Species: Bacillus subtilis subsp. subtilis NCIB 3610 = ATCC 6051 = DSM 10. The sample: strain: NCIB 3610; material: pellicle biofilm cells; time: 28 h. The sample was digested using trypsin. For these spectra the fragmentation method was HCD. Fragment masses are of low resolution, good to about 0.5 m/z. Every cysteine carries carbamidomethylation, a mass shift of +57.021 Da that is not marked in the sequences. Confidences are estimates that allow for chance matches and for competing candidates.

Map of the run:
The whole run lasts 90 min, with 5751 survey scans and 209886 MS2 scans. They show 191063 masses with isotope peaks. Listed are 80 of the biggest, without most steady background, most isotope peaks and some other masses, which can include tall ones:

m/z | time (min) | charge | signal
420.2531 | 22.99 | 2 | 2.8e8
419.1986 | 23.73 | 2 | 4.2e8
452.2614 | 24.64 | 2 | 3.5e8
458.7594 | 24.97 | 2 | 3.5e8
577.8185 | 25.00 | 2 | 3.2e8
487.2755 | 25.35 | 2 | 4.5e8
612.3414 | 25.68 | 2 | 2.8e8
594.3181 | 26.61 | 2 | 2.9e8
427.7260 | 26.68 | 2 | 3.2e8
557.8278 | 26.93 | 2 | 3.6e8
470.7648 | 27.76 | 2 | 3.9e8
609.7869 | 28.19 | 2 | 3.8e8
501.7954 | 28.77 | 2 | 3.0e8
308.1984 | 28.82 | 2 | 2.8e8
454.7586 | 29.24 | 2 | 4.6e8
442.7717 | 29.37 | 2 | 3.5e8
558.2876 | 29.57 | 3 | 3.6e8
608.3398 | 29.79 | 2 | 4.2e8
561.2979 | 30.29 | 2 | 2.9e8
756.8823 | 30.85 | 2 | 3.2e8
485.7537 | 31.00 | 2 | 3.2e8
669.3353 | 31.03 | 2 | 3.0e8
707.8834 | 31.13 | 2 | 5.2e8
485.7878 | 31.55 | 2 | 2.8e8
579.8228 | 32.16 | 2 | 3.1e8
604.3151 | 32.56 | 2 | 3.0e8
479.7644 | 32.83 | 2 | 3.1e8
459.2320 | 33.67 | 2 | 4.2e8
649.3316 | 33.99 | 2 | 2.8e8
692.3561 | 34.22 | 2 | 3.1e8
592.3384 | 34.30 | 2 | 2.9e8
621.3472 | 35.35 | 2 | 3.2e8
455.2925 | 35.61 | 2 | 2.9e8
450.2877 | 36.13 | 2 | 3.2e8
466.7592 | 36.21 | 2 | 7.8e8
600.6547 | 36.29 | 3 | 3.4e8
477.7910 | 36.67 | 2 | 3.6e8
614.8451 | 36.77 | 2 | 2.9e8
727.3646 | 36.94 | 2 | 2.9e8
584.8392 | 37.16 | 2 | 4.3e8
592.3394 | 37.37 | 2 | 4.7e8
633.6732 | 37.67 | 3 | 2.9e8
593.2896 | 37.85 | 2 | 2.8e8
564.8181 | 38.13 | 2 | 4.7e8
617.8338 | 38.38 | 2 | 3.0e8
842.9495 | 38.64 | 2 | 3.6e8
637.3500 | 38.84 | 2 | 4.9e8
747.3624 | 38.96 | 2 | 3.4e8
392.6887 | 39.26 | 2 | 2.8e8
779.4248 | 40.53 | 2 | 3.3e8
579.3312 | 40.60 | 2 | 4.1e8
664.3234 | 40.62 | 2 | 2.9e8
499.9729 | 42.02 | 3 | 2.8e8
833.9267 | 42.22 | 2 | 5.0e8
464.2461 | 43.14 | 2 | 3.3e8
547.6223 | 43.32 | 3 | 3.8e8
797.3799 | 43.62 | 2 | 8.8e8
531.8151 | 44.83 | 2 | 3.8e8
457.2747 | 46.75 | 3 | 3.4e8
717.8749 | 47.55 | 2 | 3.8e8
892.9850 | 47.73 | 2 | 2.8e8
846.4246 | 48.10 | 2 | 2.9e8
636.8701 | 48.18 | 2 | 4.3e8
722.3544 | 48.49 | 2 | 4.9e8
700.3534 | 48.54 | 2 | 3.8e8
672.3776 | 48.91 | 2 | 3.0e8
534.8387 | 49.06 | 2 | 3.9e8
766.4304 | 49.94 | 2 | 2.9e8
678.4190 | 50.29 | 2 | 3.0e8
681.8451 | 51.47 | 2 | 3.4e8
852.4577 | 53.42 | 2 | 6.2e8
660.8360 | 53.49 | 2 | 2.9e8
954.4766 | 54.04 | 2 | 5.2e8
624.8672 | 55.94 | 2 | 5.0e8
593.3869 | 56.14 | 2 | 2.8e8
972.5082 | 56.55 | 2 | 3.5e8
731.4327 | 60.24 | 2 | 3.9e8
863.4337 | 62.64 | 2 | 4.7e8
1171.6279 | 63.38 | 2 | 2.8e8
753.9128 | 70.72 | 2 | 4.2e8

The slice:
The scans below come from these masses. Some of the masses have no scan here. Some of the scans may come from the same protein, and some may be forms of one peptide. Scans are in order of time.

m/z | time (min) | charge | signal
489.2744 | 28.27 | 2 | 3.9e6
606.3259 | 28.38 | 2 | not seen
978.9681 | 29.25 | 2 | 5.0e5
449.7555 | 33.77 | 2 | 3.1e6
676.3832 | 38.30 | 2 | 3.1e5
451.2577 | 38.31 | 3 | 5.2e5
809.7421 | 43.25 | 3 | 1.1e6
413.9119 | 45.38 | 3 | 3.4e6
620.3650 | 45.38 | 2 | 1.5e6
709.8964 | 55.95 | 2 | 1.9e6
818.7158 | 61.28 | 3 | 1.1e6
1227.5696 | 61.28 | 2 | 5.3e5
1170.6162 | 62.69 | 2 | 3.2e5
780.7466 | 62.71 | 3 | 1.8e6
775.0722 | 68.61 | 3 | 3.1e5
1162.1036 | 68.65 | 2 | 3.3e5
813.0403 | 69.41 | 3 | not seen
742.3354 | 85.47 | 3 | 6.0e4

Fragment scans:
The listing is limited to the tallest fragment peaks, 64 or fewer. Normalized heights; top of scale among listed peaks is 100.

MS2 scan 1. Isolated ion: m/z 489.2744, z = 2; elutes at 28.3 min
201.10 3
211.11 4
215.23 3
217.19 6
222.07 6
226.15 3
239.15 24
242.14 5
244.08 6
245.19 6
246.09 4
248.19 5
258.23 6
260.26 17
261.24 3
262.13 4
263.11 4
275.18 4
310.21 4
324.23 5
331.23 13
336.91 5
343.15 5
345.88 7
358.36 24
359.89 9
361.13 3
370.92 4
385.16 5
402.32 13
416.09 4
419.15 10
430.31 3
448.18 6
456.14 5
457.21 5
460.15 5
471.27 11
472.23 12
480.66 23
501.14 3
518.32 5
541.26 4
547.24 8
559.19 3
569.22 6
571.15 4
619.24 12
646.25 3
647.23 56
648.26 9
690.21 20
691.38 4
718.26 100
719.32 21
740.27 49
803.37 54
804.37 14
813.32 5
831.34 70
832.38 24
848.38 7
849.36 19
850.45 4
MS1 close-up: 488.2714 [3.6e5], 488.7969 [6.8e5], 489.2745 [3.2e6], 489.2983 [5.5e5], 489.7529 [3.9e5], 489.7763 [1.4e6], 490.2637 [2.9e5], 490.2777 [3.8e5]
Peptide matches: unknown

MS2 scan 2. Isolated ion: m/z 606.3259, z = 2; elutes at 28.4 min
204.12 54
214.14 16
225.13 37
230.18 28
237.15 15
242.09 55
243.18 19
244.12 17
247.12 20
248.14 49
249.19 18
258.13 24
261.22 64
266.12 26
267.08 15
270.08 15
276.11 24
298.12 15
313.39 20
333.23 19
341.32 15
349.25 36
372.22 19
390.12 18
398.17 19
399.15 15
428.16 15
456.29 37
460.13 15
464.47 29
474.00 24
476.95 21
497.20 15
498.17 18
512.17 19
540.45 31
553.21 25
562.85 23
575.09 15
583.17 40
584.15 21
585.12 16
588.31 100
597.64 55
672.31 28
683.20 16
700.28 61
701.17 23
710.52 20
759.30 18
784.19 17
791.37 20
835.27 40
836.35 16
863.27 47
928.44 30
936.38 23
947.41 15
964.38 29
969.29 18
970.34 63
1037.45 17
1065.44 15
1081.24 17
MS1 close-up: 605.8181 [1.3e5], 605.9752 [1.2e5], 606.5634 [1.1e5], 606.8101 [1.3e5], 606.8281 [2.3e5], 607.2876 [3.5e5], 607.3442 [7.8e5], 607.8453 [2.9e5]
Peptide matches: {"RLGEPFYTTK": "99%"}
Ion assignments: 248.14 (y2), 349.25 (y3), 512.17 (y4), 270.08 (b2), 456.29 (b4), 553.21 (b5), 700.28 (b6), 863.27 (b7), 964.38 (b8), 1065.44 (b9), 683.20 (b6-17), 947.41 (b8-17), 242.09 (a2), 428.16 (a4), 1037.45 (y9-18 or a9), 597.64 (precursor-18(2+)), 701.17 (b6 M+1)

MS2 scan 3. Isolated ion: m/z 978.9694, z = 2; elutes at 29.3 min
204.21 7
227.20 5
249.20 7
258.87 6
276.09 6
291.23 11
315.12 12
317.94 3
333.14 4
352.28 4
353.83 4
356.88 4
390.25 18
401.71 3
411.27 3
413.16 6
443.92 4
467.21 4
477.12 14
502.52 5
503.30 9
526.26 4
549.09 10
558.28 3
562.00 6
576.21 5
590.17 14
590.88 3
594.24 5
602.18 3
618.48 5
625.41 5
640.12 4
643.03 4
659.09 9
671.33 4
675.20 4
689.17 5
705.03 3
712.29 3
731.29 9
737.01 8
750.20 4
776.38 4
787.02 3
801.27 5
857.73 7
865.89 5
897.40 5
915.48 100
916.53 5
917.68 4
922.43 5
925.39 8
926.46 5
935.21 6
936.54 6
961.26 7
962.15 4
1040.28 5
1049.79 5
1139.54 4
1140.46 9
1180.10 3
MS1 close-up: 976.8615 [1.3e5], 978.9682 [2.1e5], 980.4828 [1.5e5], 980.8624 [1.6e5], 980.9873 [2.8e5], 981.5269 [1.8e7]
Peptide matches: {"IIEEHQGEIMVESEEGK": "99%"}
Ion assignments: 204.21 (y2), 333.14 (y3), 549.09 (y5), 227.20 (b2), 936.54 (b8), 1049.79 (b9), 315.12 (y3-18), 467.21 (b4-18)

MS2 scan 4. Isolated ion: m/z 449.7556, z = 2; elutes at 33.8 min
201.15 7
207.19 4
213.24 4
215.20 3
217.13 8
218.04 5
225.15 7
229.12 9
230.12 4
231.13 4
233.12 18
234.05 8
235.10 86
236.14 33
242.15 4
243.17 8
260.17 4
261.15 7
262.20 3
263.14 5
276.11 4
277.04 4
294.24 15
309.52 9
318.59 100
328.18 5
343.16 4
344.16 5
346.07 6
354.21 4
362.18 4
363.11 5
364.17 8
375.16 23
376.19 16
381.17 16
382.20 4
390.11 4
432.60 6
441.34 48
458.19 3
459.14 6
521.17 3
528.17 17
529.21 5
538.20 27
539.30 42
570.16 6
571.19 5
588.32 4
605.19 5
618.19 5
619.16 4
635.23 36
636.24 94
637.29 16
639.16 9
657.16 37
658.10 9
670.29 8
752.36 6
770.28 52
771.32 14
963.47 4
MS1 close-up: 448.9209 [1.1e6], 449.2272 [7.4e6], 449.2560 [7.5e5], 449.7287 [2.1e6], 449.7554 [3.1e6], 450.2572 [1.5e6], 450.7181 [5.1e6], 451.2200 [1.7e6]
Peptide matches: {"KLEFSFK": "99%"}
Ion assignments: 381.17 (y3), 528.17 (y4), 657.16 (y5), 770.28 (y6), 242.15 (b2), 605.19 (b5), 276.11 (y2-18), 363.11 (y3-18), 364.17 (y3-17), 639.16 (y5-18), 225.15 (b2-17), 354.21 (b3-17), 343.16 (a3), 294.24 (y2 or b5-18(2+)), 382.20 (y3 M+1), 529.21 (y4 M+1), 658.10 (y5 M+1), 771.32 (y6 M+1)

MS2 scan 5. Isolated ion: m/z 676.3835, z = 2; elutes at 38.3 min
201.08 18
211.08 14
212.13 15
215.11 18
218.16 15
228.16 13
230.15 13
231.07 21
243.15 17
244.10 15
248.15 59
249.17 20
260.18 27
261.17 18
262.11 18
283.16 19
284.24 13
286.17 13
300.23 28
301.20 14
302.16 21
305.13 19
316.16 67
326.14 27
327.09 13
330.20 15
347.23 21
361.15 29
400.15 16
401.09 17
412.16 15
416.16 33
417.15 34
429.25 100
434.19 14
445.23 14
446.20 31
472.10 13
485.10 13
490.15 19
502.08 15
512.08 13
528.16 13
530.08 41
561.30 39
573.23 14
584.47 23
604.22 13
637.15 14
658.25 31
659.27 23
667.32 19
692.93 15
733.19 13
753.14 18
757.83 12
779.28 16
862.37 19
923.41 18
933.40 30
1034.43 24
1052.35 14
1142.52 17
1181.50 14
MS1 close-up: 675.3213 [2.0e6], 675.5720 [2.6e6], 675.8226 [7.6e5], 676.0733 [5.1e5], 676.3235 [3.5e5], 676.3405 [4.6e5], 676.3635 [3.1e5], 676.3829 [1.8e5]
Peptide matches: {"ALDQDHVLISLK": "90%"}
Ion assignments: 260.18 (y2), 347.23 (y3), 573.23 (y5), 584.47 (y10(2+)), 300.23 (b3), 779.28 (b7), 243.15 (y2-17), 330.20 (y3-17), 400.15 (a4), 667.32 (precursor-18(2+))

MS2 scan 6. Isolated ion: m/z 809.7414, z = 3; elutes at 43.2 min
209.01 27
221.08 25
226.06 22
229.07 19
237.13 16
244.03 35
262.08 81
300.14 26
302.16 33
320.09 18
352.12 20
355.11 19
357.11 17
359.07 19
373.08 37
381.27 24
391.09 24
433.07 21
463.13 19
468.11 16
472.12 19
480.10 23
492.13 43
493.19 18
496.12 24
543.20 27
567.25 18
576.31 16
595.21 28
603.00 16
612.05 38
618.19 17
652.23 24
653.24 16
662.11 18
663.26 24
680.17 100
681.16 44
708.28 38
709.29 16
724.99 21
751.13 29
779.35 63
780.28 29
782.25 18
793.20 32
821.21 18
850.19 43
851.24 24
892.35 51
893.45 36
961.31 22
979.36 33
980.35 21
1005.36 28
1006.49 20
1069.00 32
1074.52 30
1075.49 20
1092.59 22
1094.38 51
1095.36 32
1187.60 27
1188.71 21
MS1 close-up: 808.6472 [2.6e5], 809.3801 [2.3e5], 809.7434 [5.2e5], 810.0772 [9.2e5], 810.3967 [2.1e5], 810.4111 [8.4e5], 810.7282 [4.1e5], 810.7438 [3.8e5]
Peptide matches: {"ALDQDHVLISLKDEGIGMTEDK": "99%"}
Ion assignments: 262.08 (y2), 391.09 (y3), 492.13 (y4), 793.20 (y7), 850.19 (y8), 979.36 (y9), 1094.38 (y10), 612.05 (y11(2+)), 300.14 (b3), 543.20 (b5), 779.35 (b7), 892.35 (b8), 1005.36 (b9), 1092.59 (b10), 724.99 (b13(2+)), 244.03 (y2-18), 373.08 (y3-18), 961.31 (y9-18), 652.23 (a6), 662.11 (b6-18 or y6-18), 663.26 (b6-17 or y6-17), 680.17 (y6 or b6), 1074.52 (b20-18(2+) or b10-18), 493.19 (y4 M+1), 780.28 (b7 M+1), 851.24 (y8 M+1), 893.45 (b8 M+1), 980.35 (y9 M+1), 1006.49 (b9 M+1), 1095.36 (y10 M+1)

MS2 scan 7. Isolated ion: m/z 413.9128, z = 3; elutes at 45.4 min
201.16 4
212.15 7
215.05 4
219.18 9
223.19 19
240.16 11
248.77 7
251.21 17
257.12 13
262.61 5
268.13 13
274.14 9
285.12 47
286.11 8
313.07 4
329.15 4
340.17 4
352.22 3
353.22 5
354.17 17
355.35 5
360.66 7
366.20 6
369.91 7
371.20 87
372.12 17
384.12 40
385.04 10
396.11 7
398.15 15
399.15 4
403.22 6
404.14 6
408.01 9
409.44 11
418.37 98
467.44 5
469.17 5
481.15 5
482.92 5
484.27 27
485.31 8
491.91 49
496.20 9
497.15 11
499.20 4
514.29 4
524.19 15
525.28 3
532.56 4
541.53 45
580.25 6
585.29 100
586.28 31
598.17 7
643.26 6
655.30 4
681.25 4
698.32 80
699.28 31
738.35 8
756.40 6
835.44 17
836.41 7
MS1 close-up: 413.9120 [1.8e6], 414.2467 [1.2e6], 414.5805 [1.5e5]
Peptide matches: {"GTVFHITLPVR": "99%"}
Ion assignments: 274.14 (y2), 371.20 (y3), 484.27 (y4), 585.29 (y5), 698.32 (y6), 835.44 (y7), 418.37 (y7(2+)), 491.91 (y8(2+)), 541.53 (y9(2+)), 655.30 (b6), 756.40 (b7), 257.12 (y2-17), 354.17 (y3-17), 409.44 (y7-18(2+)), 240.16 (b3-18), 738.35 (b7-18), 524.19 (b5-18 or b10-18(2+)), 408.01 (precursor-18(3+)), 355.35 (y3-17 M+1), 372.12 (y3 M+1), 485.31 (y4 M+1), 586.28 (y5 M+1), 699.28 (y6 M+1), 836.41 (y7 M+1)

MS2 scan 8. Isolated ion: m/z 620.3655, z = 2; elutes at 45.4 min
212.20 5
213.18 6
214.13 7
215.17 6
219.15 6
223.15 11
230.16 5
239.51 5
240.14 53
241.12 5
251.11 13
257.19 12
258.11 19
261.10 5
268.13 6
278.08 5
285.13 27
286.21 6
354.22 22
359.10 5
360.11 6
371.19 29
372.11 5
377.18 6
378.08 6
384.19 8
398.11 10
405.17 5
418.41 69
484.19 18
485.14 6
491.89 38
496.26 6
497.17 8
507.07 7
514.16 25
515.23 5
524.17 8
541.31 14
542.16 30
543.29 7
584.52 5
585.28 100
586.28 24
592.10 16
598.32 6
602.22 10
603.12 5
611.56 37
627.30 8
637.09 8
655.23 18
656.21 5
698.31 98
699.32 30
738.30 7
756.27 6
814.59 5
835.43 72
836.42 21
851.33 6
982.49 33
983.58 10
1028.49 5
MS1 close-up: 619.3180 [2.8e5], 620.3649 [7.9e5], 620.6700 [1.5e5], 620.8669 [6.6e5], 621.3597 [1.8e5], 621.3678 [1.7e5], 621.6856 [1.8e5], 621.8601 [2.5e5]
Same neutral mass as scan 7, at another charge and at about the same time. The peaks in common include scan 7's y3, y4, y5, y6, y7, y7(2+), y8(2+) and y9(2+).
Peptide matches: {"GTVFHITLPVR": "99%"}
Ion assignments: 371.19 (y3), 484.19 (y4), 585.28 (y5), 698.31 (y6), 835.43 (y7), 418.41 (y7(2+)), 982.49 (y8), 491.89 (y8(2+)), 541.31 (y9(2+)), 592.10 (y10(2+)), 258.11 (b3), 405.17 (b4), 542.16 (b5), 655.23 (b6), 756.27 (b7), 354.22 (y3-17), 240.14 (b3-18), 524.17 (b5-18), 738.30 (b7-18), 851.33 (b8-18), 230.16 (a3), 377.18 (a4), 514.16 (a5), 627.30 (a6), 611.56 (precursor-18(2+)), 372.11 (y3 M+1), 485.14 (y4 M+1), 543.29 (b5 M+1), 586.28 (y5 M+1), 656.21 (b6 M+1), 699.32 (y6 M+1), 836.42 (y7 M+1), 983.58 (y8 M+1)

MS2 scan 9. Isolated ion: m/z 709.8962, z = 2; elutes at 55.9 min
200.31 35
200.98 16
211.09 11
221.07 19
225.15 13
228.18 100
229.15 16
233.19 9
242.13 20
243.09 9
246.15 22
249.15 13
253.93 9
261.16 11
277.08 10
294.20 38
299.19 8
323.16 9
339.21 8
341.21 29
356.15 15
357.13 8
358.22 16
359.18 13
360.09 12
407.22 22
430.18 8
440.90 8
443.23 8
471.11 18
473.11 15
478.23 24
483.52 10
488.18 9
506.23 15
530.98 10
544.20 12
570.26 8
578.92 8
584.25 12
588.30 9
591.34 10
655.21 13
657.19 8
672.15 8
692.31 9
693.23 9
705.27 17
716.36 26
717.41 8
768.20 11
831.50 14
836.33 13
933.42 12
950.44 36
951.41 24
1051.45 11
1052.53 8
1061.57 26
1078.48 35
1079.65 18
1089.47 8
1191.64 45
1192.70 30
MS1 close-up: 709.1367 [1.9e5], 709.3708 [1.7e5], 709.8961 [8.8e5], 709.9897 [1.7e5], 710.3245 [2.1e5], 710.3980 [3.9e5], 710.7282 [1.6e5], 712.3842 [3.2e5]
Peptide matches: {"NIIQNMNLAIFK": "99%"}
Ion assignments: 294.20 (y2), 407.22 (y3), 478.23 (y4), 591.34 (y5), 705.27 (y6), 836.33 (y7), 950.44 (y8), 1078.48 (y9), 1191.64 (y10), 228.18 (b2), 341.21 (b3), 277.08 (y2-17), 933.42 (y8-17), 211.09 (b2-17), 323.16 (b3-18), 951.41 (y8 M+1), 1079.65 (y9 M+1), 1192.70 (y10 M+1)

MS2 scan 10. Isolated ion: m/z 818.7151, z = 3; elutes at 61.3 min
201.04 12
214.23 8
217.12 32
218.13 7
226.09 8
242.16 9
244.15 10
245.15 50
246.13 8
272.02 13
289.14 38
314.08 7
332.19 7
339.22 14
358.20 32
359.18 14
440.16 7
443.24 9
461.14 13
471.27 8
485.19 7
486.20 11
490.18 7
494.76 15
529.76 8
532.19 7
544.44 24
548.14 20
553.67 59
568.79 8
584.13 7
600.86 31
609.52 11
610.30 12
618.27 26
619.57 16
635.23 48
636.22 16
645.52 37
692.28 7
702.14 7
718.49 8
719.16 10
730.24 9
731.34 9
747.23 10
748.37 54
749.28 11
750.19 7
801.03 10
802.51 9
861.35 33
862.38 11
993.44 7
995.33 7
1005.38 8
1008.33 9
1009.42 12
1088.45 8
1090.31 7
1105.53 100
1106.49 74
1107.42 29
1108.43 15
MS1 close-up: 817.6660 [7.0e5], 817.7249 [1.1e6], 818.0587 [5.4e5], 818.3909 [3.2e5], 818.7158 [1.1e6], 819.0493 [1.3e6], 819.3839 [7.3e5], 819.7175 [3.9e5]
Peptide matches: {"QINFDEMDNEIPFLLSSGDNR": "99%"}
Ion assignments: 289.14 (y2), 461.14 (y4), 548.14 (y5), 635.23 (y6), 748.37 (y7), 861.35 (y8), 1008.33 (y9), 1105.53 (y10), 553.67 (y10(2+)), 242.16 (b2), 618.27 (b5), 747.23 (b6), 993.44 (b8), 272.02 (y2-17), 443.24 (y4-18), 1088.45 (y10-17), 544.44 (y10-18(2+)), 339.22 (b3-17), 485.19 (b4-18), 486.20 (b4-17), 1090.31 (b9-17), 730.24 (b6-17 or y7-18), 731.34 (y13(2+) or y7-17), 636.22 (y6 M+1), 749.28 (y7 M+1), 862.38 (y8 M+1), 1106.49 (y10 M+1)

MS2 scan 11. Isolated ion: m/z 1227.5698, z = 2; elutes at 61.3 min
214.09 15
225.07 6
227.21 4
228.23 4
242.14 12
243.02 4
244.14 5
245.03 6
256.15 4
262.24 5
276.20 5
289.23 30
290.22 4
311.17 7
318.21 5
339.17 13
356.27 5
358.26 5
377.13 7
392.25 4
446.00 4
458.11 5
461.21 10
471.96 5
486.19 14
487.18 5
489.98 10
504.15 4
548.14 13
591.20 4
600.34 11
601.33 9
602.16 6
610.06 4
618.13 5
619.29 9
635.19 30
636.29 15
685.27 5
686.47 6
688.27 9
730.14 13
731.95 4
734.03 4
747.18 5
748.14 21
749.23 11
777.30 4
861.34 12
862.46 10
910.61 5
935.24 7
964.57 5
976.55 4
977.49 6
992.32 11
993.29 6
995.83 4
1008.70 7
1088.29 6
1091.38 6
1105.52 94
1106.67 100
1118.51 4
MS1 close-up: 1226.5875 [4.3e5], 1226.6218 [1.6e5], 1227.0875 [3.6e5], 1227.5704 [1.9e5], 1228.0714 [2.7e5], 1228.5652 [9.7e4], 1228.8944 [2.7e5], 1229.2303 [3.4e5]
The same neutral mass as scan 10, in a different charge state and at about the same time. The peaks in common include that scan's b2, b6, y2, y4, y5, y6, y7 and y10.
Peptide matches: {"QINFDEMDNEIPFLLSSGDNR": "99%"}
Ion assignments: 289.23 (y2), 461.21 (y4), 548.14 (y5), 635.19 (y6), 748.14 (y7), 1105.52 (y10), 1106.67 (y19(2+)), 242.14 (b2), 356.27 (b3), 747.18 (b6), 225.07 (b2-17), 339.17 (b3-17), 486.19 (b4-17), 600.34 (b5-18), 730.14 (b6-17), 214.09 (a2), 861.34 (y8 or b7-17), 487.18 (b4-17 M+1), 636.29 (y6 M+1), 749.23 (y7 M+1)

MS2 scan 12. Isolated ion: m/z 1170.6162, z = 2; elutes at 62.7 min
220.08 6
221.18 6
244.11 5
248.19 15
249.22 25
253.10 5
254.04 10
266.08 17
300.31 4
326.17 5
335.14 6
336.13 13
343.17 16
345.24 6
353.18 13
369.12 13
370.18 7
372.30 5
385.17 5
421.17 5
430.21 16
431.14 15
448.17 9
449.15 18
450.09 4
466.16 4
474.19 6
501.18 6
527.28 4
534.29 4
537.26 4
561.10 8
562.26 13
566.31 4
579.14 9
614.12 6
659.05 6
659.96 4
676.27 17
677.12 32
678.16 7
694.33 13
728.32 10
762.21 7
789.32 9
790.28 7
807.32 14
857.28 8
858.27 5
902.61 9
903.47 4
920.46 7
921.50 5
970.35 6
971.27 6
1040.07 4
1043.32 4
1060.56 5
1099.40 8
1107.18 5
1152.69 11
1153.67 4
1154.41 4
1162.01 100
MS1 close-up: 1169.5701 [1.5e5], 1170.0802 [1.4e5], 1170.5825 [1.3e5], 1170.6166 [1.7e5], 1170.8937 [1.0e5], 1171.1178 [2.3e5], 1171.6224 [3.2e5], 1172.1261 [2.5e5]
Peptide matches: {"QHSLLDIISAYEIENLASPAR": "99%"}
Ion assignments: 343.17 (y3), 430.21 (y4), 501.18 (y5), 728.32 (y7), 857.28 (y8), 970.35 (y9), 1099.40 (y10), 266.08 (b2), 353.18 (b3), 466.16 (b4), 579.14 (b5), 694.33 (b6), 807.32 (b7), 920.46 (b8), 326.17 (y3-17), 248.19 (b2-18), 335.14 (b3-18), 336.13 (b3-17), 448.17 (b4-18), 449.15 (b4-17), 562.26 (b5-17), 676.27 (b6-18), 789.32 (b7-18), 1060.56 (b10-18), 677.12 (b6-17 or b12-18(2+)), 1162.01 (precursor-18(2+)), 450.09 (b4-17 M+1), 858.27 (y8 M+1), 921.50 (b8 M+1)

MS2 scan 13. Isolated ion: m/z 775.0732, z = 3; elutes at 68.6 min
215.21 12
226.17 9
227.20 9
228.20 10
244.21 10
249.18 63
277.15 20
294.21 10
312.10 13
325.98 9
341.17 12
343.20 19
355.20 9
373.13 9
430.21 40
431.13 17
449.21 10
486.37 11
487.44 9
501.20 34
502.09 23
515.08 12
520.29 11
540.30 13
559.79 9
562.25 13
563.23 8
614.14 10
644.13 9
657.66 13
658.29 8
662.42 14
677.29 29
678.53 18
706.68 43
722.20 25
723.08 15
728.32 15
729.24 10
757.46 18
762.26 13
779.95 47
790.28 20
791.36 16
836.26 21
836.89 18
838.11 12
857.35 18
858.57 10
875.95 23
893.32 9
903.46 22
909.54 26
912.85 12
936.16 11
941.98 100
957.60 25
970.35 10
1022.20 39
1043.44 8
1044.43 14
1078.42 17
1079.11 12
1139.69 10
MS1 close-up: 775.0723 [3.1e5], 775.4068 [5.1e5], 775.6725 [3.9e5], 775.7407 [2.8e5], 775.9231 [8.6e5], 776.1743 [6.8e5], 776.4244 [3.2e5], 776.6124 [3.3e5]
Against scan 12, this peptide measures about 17.02 Da lighter. Recurring here: that scan's y3, y4, y5, y7 and y8. Moved by the same mass: scan 12's b2 to 249.18, b4 to 449.21, b5 to 562.25, b7 to 790.28, b8 to 903.46.
Peptide matches: {"[Gln->pyro-Glu]-QHSLLDIISAYEIENLASPAR": "99%"}
Ion assignments: 343.20 (y3), 430.21 (y4), 501.20 (y5), 728.32 (y7), 857.35 (y8), 249.18 (b2), 449.21 (b4), 562.25 (b5), 790.28 (b7), 903.46 (b8), 677.29 (b6 or b12(2+))

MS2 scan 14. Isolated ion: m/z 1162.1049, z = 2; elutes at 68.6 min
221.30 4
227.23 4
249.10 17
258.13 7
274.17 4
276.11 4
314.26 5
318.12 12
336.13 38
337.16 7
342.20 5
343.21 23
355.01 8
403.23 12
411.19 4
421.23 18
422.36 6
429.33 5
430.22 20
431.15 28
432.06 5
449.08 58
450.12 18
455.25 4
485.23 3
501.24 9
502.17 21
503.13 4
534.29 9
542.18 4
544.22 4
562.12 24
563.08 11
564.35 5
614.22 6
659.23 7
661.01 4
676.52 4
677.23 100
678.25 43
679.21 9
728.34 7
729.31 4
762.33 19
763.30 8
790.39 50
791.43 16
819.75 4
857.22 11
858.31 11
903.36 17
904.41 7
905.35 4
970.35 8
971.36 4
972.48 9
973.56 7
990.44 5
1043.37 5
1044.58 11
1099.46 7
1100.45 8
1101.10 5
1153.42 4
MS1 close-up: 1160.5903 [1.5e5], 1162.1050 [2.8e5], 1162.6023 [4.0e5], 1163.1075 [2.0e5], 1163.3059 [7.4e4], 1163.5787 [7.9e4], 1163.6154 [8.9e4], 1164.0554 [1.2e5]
The same neutral mass as scan 13, in a different charge state and at about the same time. The peaks in common include that scan's b4, b5, b7, b8, y3, y4, y5 and y7.
Peptide matches: {"[Gln->pyro-Glu]-QHSLLDIISAYEIENLASPAR": "99%"}
Ion assignments: 343.21 (y3), 430.22 (y4), 501.24 (y5), 614.22 (y6), 728.34 (y7), 970.35 (y9), 1099.46 (y10), 249.10 (b2), 336.13 (b3), 449.08 (b4), 562.12 (b5), 677.23 (b6), 790.39 (b7), 903.36 (b8), 990.44 (b9), 318.12 (b3-18), 431.15 (b4-18), 544.22 (b5-18), 659.23 (b6-18), 972.48 (b9-18), 1044.58 (b10-17), 421.23 (a4), 534.29 (a5), 762.33 (a7), 450.12 (b4 M+1), 563.08 (b5 M+1), 678.25 (b6 M+1), 791.43 (b7 M+1), 904.41 (b8 M+1), 971.36 (y9 M+1)

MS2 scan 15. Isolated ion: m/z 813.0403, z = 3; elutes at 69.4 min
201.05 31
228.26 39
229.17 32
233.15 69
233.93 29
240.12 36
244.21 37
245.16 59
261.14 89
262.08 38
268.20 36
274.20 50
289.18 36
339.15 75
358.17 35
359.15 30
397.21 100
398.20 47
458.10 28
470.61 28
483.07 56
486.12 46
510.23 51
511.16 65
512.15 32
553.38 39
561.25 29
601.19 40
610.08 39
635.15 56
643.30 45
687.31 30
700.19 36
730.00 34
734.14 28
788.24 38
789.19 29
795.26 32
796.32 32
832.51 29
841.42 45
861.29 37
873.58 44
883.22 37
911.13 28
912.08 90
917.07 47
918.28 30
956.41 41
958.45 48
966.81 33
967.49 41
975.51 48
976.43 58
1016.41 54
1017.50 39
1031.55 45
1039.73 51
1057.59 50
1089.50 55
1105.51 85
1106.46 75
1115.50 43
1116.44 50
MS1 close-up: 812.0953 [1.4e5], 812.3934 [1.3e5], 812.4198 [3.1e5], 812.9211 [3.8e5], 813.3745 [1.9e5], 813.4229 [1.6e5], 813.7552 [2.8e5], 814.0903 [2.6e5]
Relative to scan 10, this peptide measures about 17.02 Da lighter. Shared peaks include scan 10's y2, y6, y10 and y10(2+). Moved by the same mass: scan 10's b5 to 601.19.
Peptide matches: {"[Gln->pyro-Glu]-QINFDEMDNEIPFLLSSGDNR": "99%"}
Ion assignments: 289.18 (y2), 635.15 (y6), 1105.51 (y10), 553.38 (y10(2+)), 339.15 (b3), 486.12 (b4), 601.19 (b5), 458.10 (a4), 610.08 (y11(2+) or b10(2+)), 861.29 (y8 or b7), 976.43 (y17(2+) or b8), 1106.46 (y10 M+1)

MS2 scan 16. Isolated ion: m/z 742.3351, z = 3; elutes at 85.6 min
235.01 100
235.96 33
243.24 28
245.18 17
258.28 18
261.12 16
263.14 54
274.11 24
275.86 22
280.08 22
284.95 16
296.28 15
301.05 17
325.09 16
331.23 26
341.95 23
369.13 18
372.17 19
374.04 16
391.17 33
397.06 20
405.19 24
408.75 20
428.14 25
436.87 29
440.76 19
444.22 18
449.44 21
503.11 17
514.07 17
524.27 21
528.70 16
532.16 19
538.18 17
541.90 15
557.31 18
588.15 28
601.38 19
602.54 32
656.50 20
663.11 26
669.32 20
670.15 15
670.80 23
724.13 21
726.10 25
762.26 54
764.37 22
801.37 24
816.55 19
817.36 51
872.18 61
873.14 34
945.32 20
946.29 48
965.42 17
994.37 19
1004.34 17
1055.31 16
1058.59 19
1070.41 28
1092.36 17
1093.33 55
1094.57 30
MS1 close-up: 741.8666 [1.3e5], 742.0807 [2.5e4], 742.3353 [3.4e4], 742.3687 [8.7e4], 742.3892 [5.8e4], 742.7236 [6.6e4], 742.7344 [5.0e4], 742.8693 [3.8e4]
Peptide matches: unidentified

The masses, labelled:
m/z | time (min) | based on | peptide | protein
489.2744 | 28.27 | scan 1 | unlabelled | -
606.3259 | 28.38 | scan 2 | RLGEPFYTTK | kinE
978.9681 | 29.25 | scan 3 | IIEEHQGEIMVESEEGK | kinE
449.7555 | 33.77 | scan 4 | KLEFSFK | kinE
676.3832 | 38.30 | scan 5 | ALDQDHVLISLK | kinE
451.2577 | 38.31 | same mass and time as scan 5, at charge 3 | ALDQDHVLISLK | kinE
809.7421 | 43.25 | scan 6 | ALDQDHVLISLKDEGIGMTEDK | kinE
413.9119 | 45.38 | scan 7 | GTVFHITLPVR | kinE
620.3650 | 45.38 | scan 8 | GTVFHITLPVR | kinE
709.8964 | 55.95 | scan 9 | NIIQNMNLAIFK | kinE
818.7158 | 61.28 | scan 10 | QINFDEMDNEIPFLLSSGDNR | kinE
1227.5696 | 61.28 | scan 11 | QINFDEMDNEIPFLLSSGDNR | kinE
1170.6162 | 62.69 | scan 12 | QHSLLDIISAYEIENLASPAR | kinE
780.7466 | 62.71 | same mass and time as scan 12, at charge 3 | QHSLLDIISAYEIENLASPAR | kinE
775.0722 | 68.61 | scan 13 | [Gln->pyro-Glu]-QHSLLDIISAYEIENLASPAR | kinE
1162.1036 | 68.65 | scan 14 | [Gln->pyro-Glu]-QHSLLDIISAYEIENLASPAR | kinE
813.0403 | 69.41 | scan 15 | [Gln->pyro-Glu]-QINFDEMDNEIPFLLSSGDNR | kinE
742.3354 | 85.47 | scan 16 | unlabelled | -

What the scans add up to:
- Scans 2, 3, 4, 5, 6, 7, 8, 9, 10, 11, 12, 13, 14 and 15: 9 peptides of Sporulation kinase E (kinE, O31661). These scans cover residues 435-483, 485-496, 654-675, 678-687 and 701-728 of its 738 residues.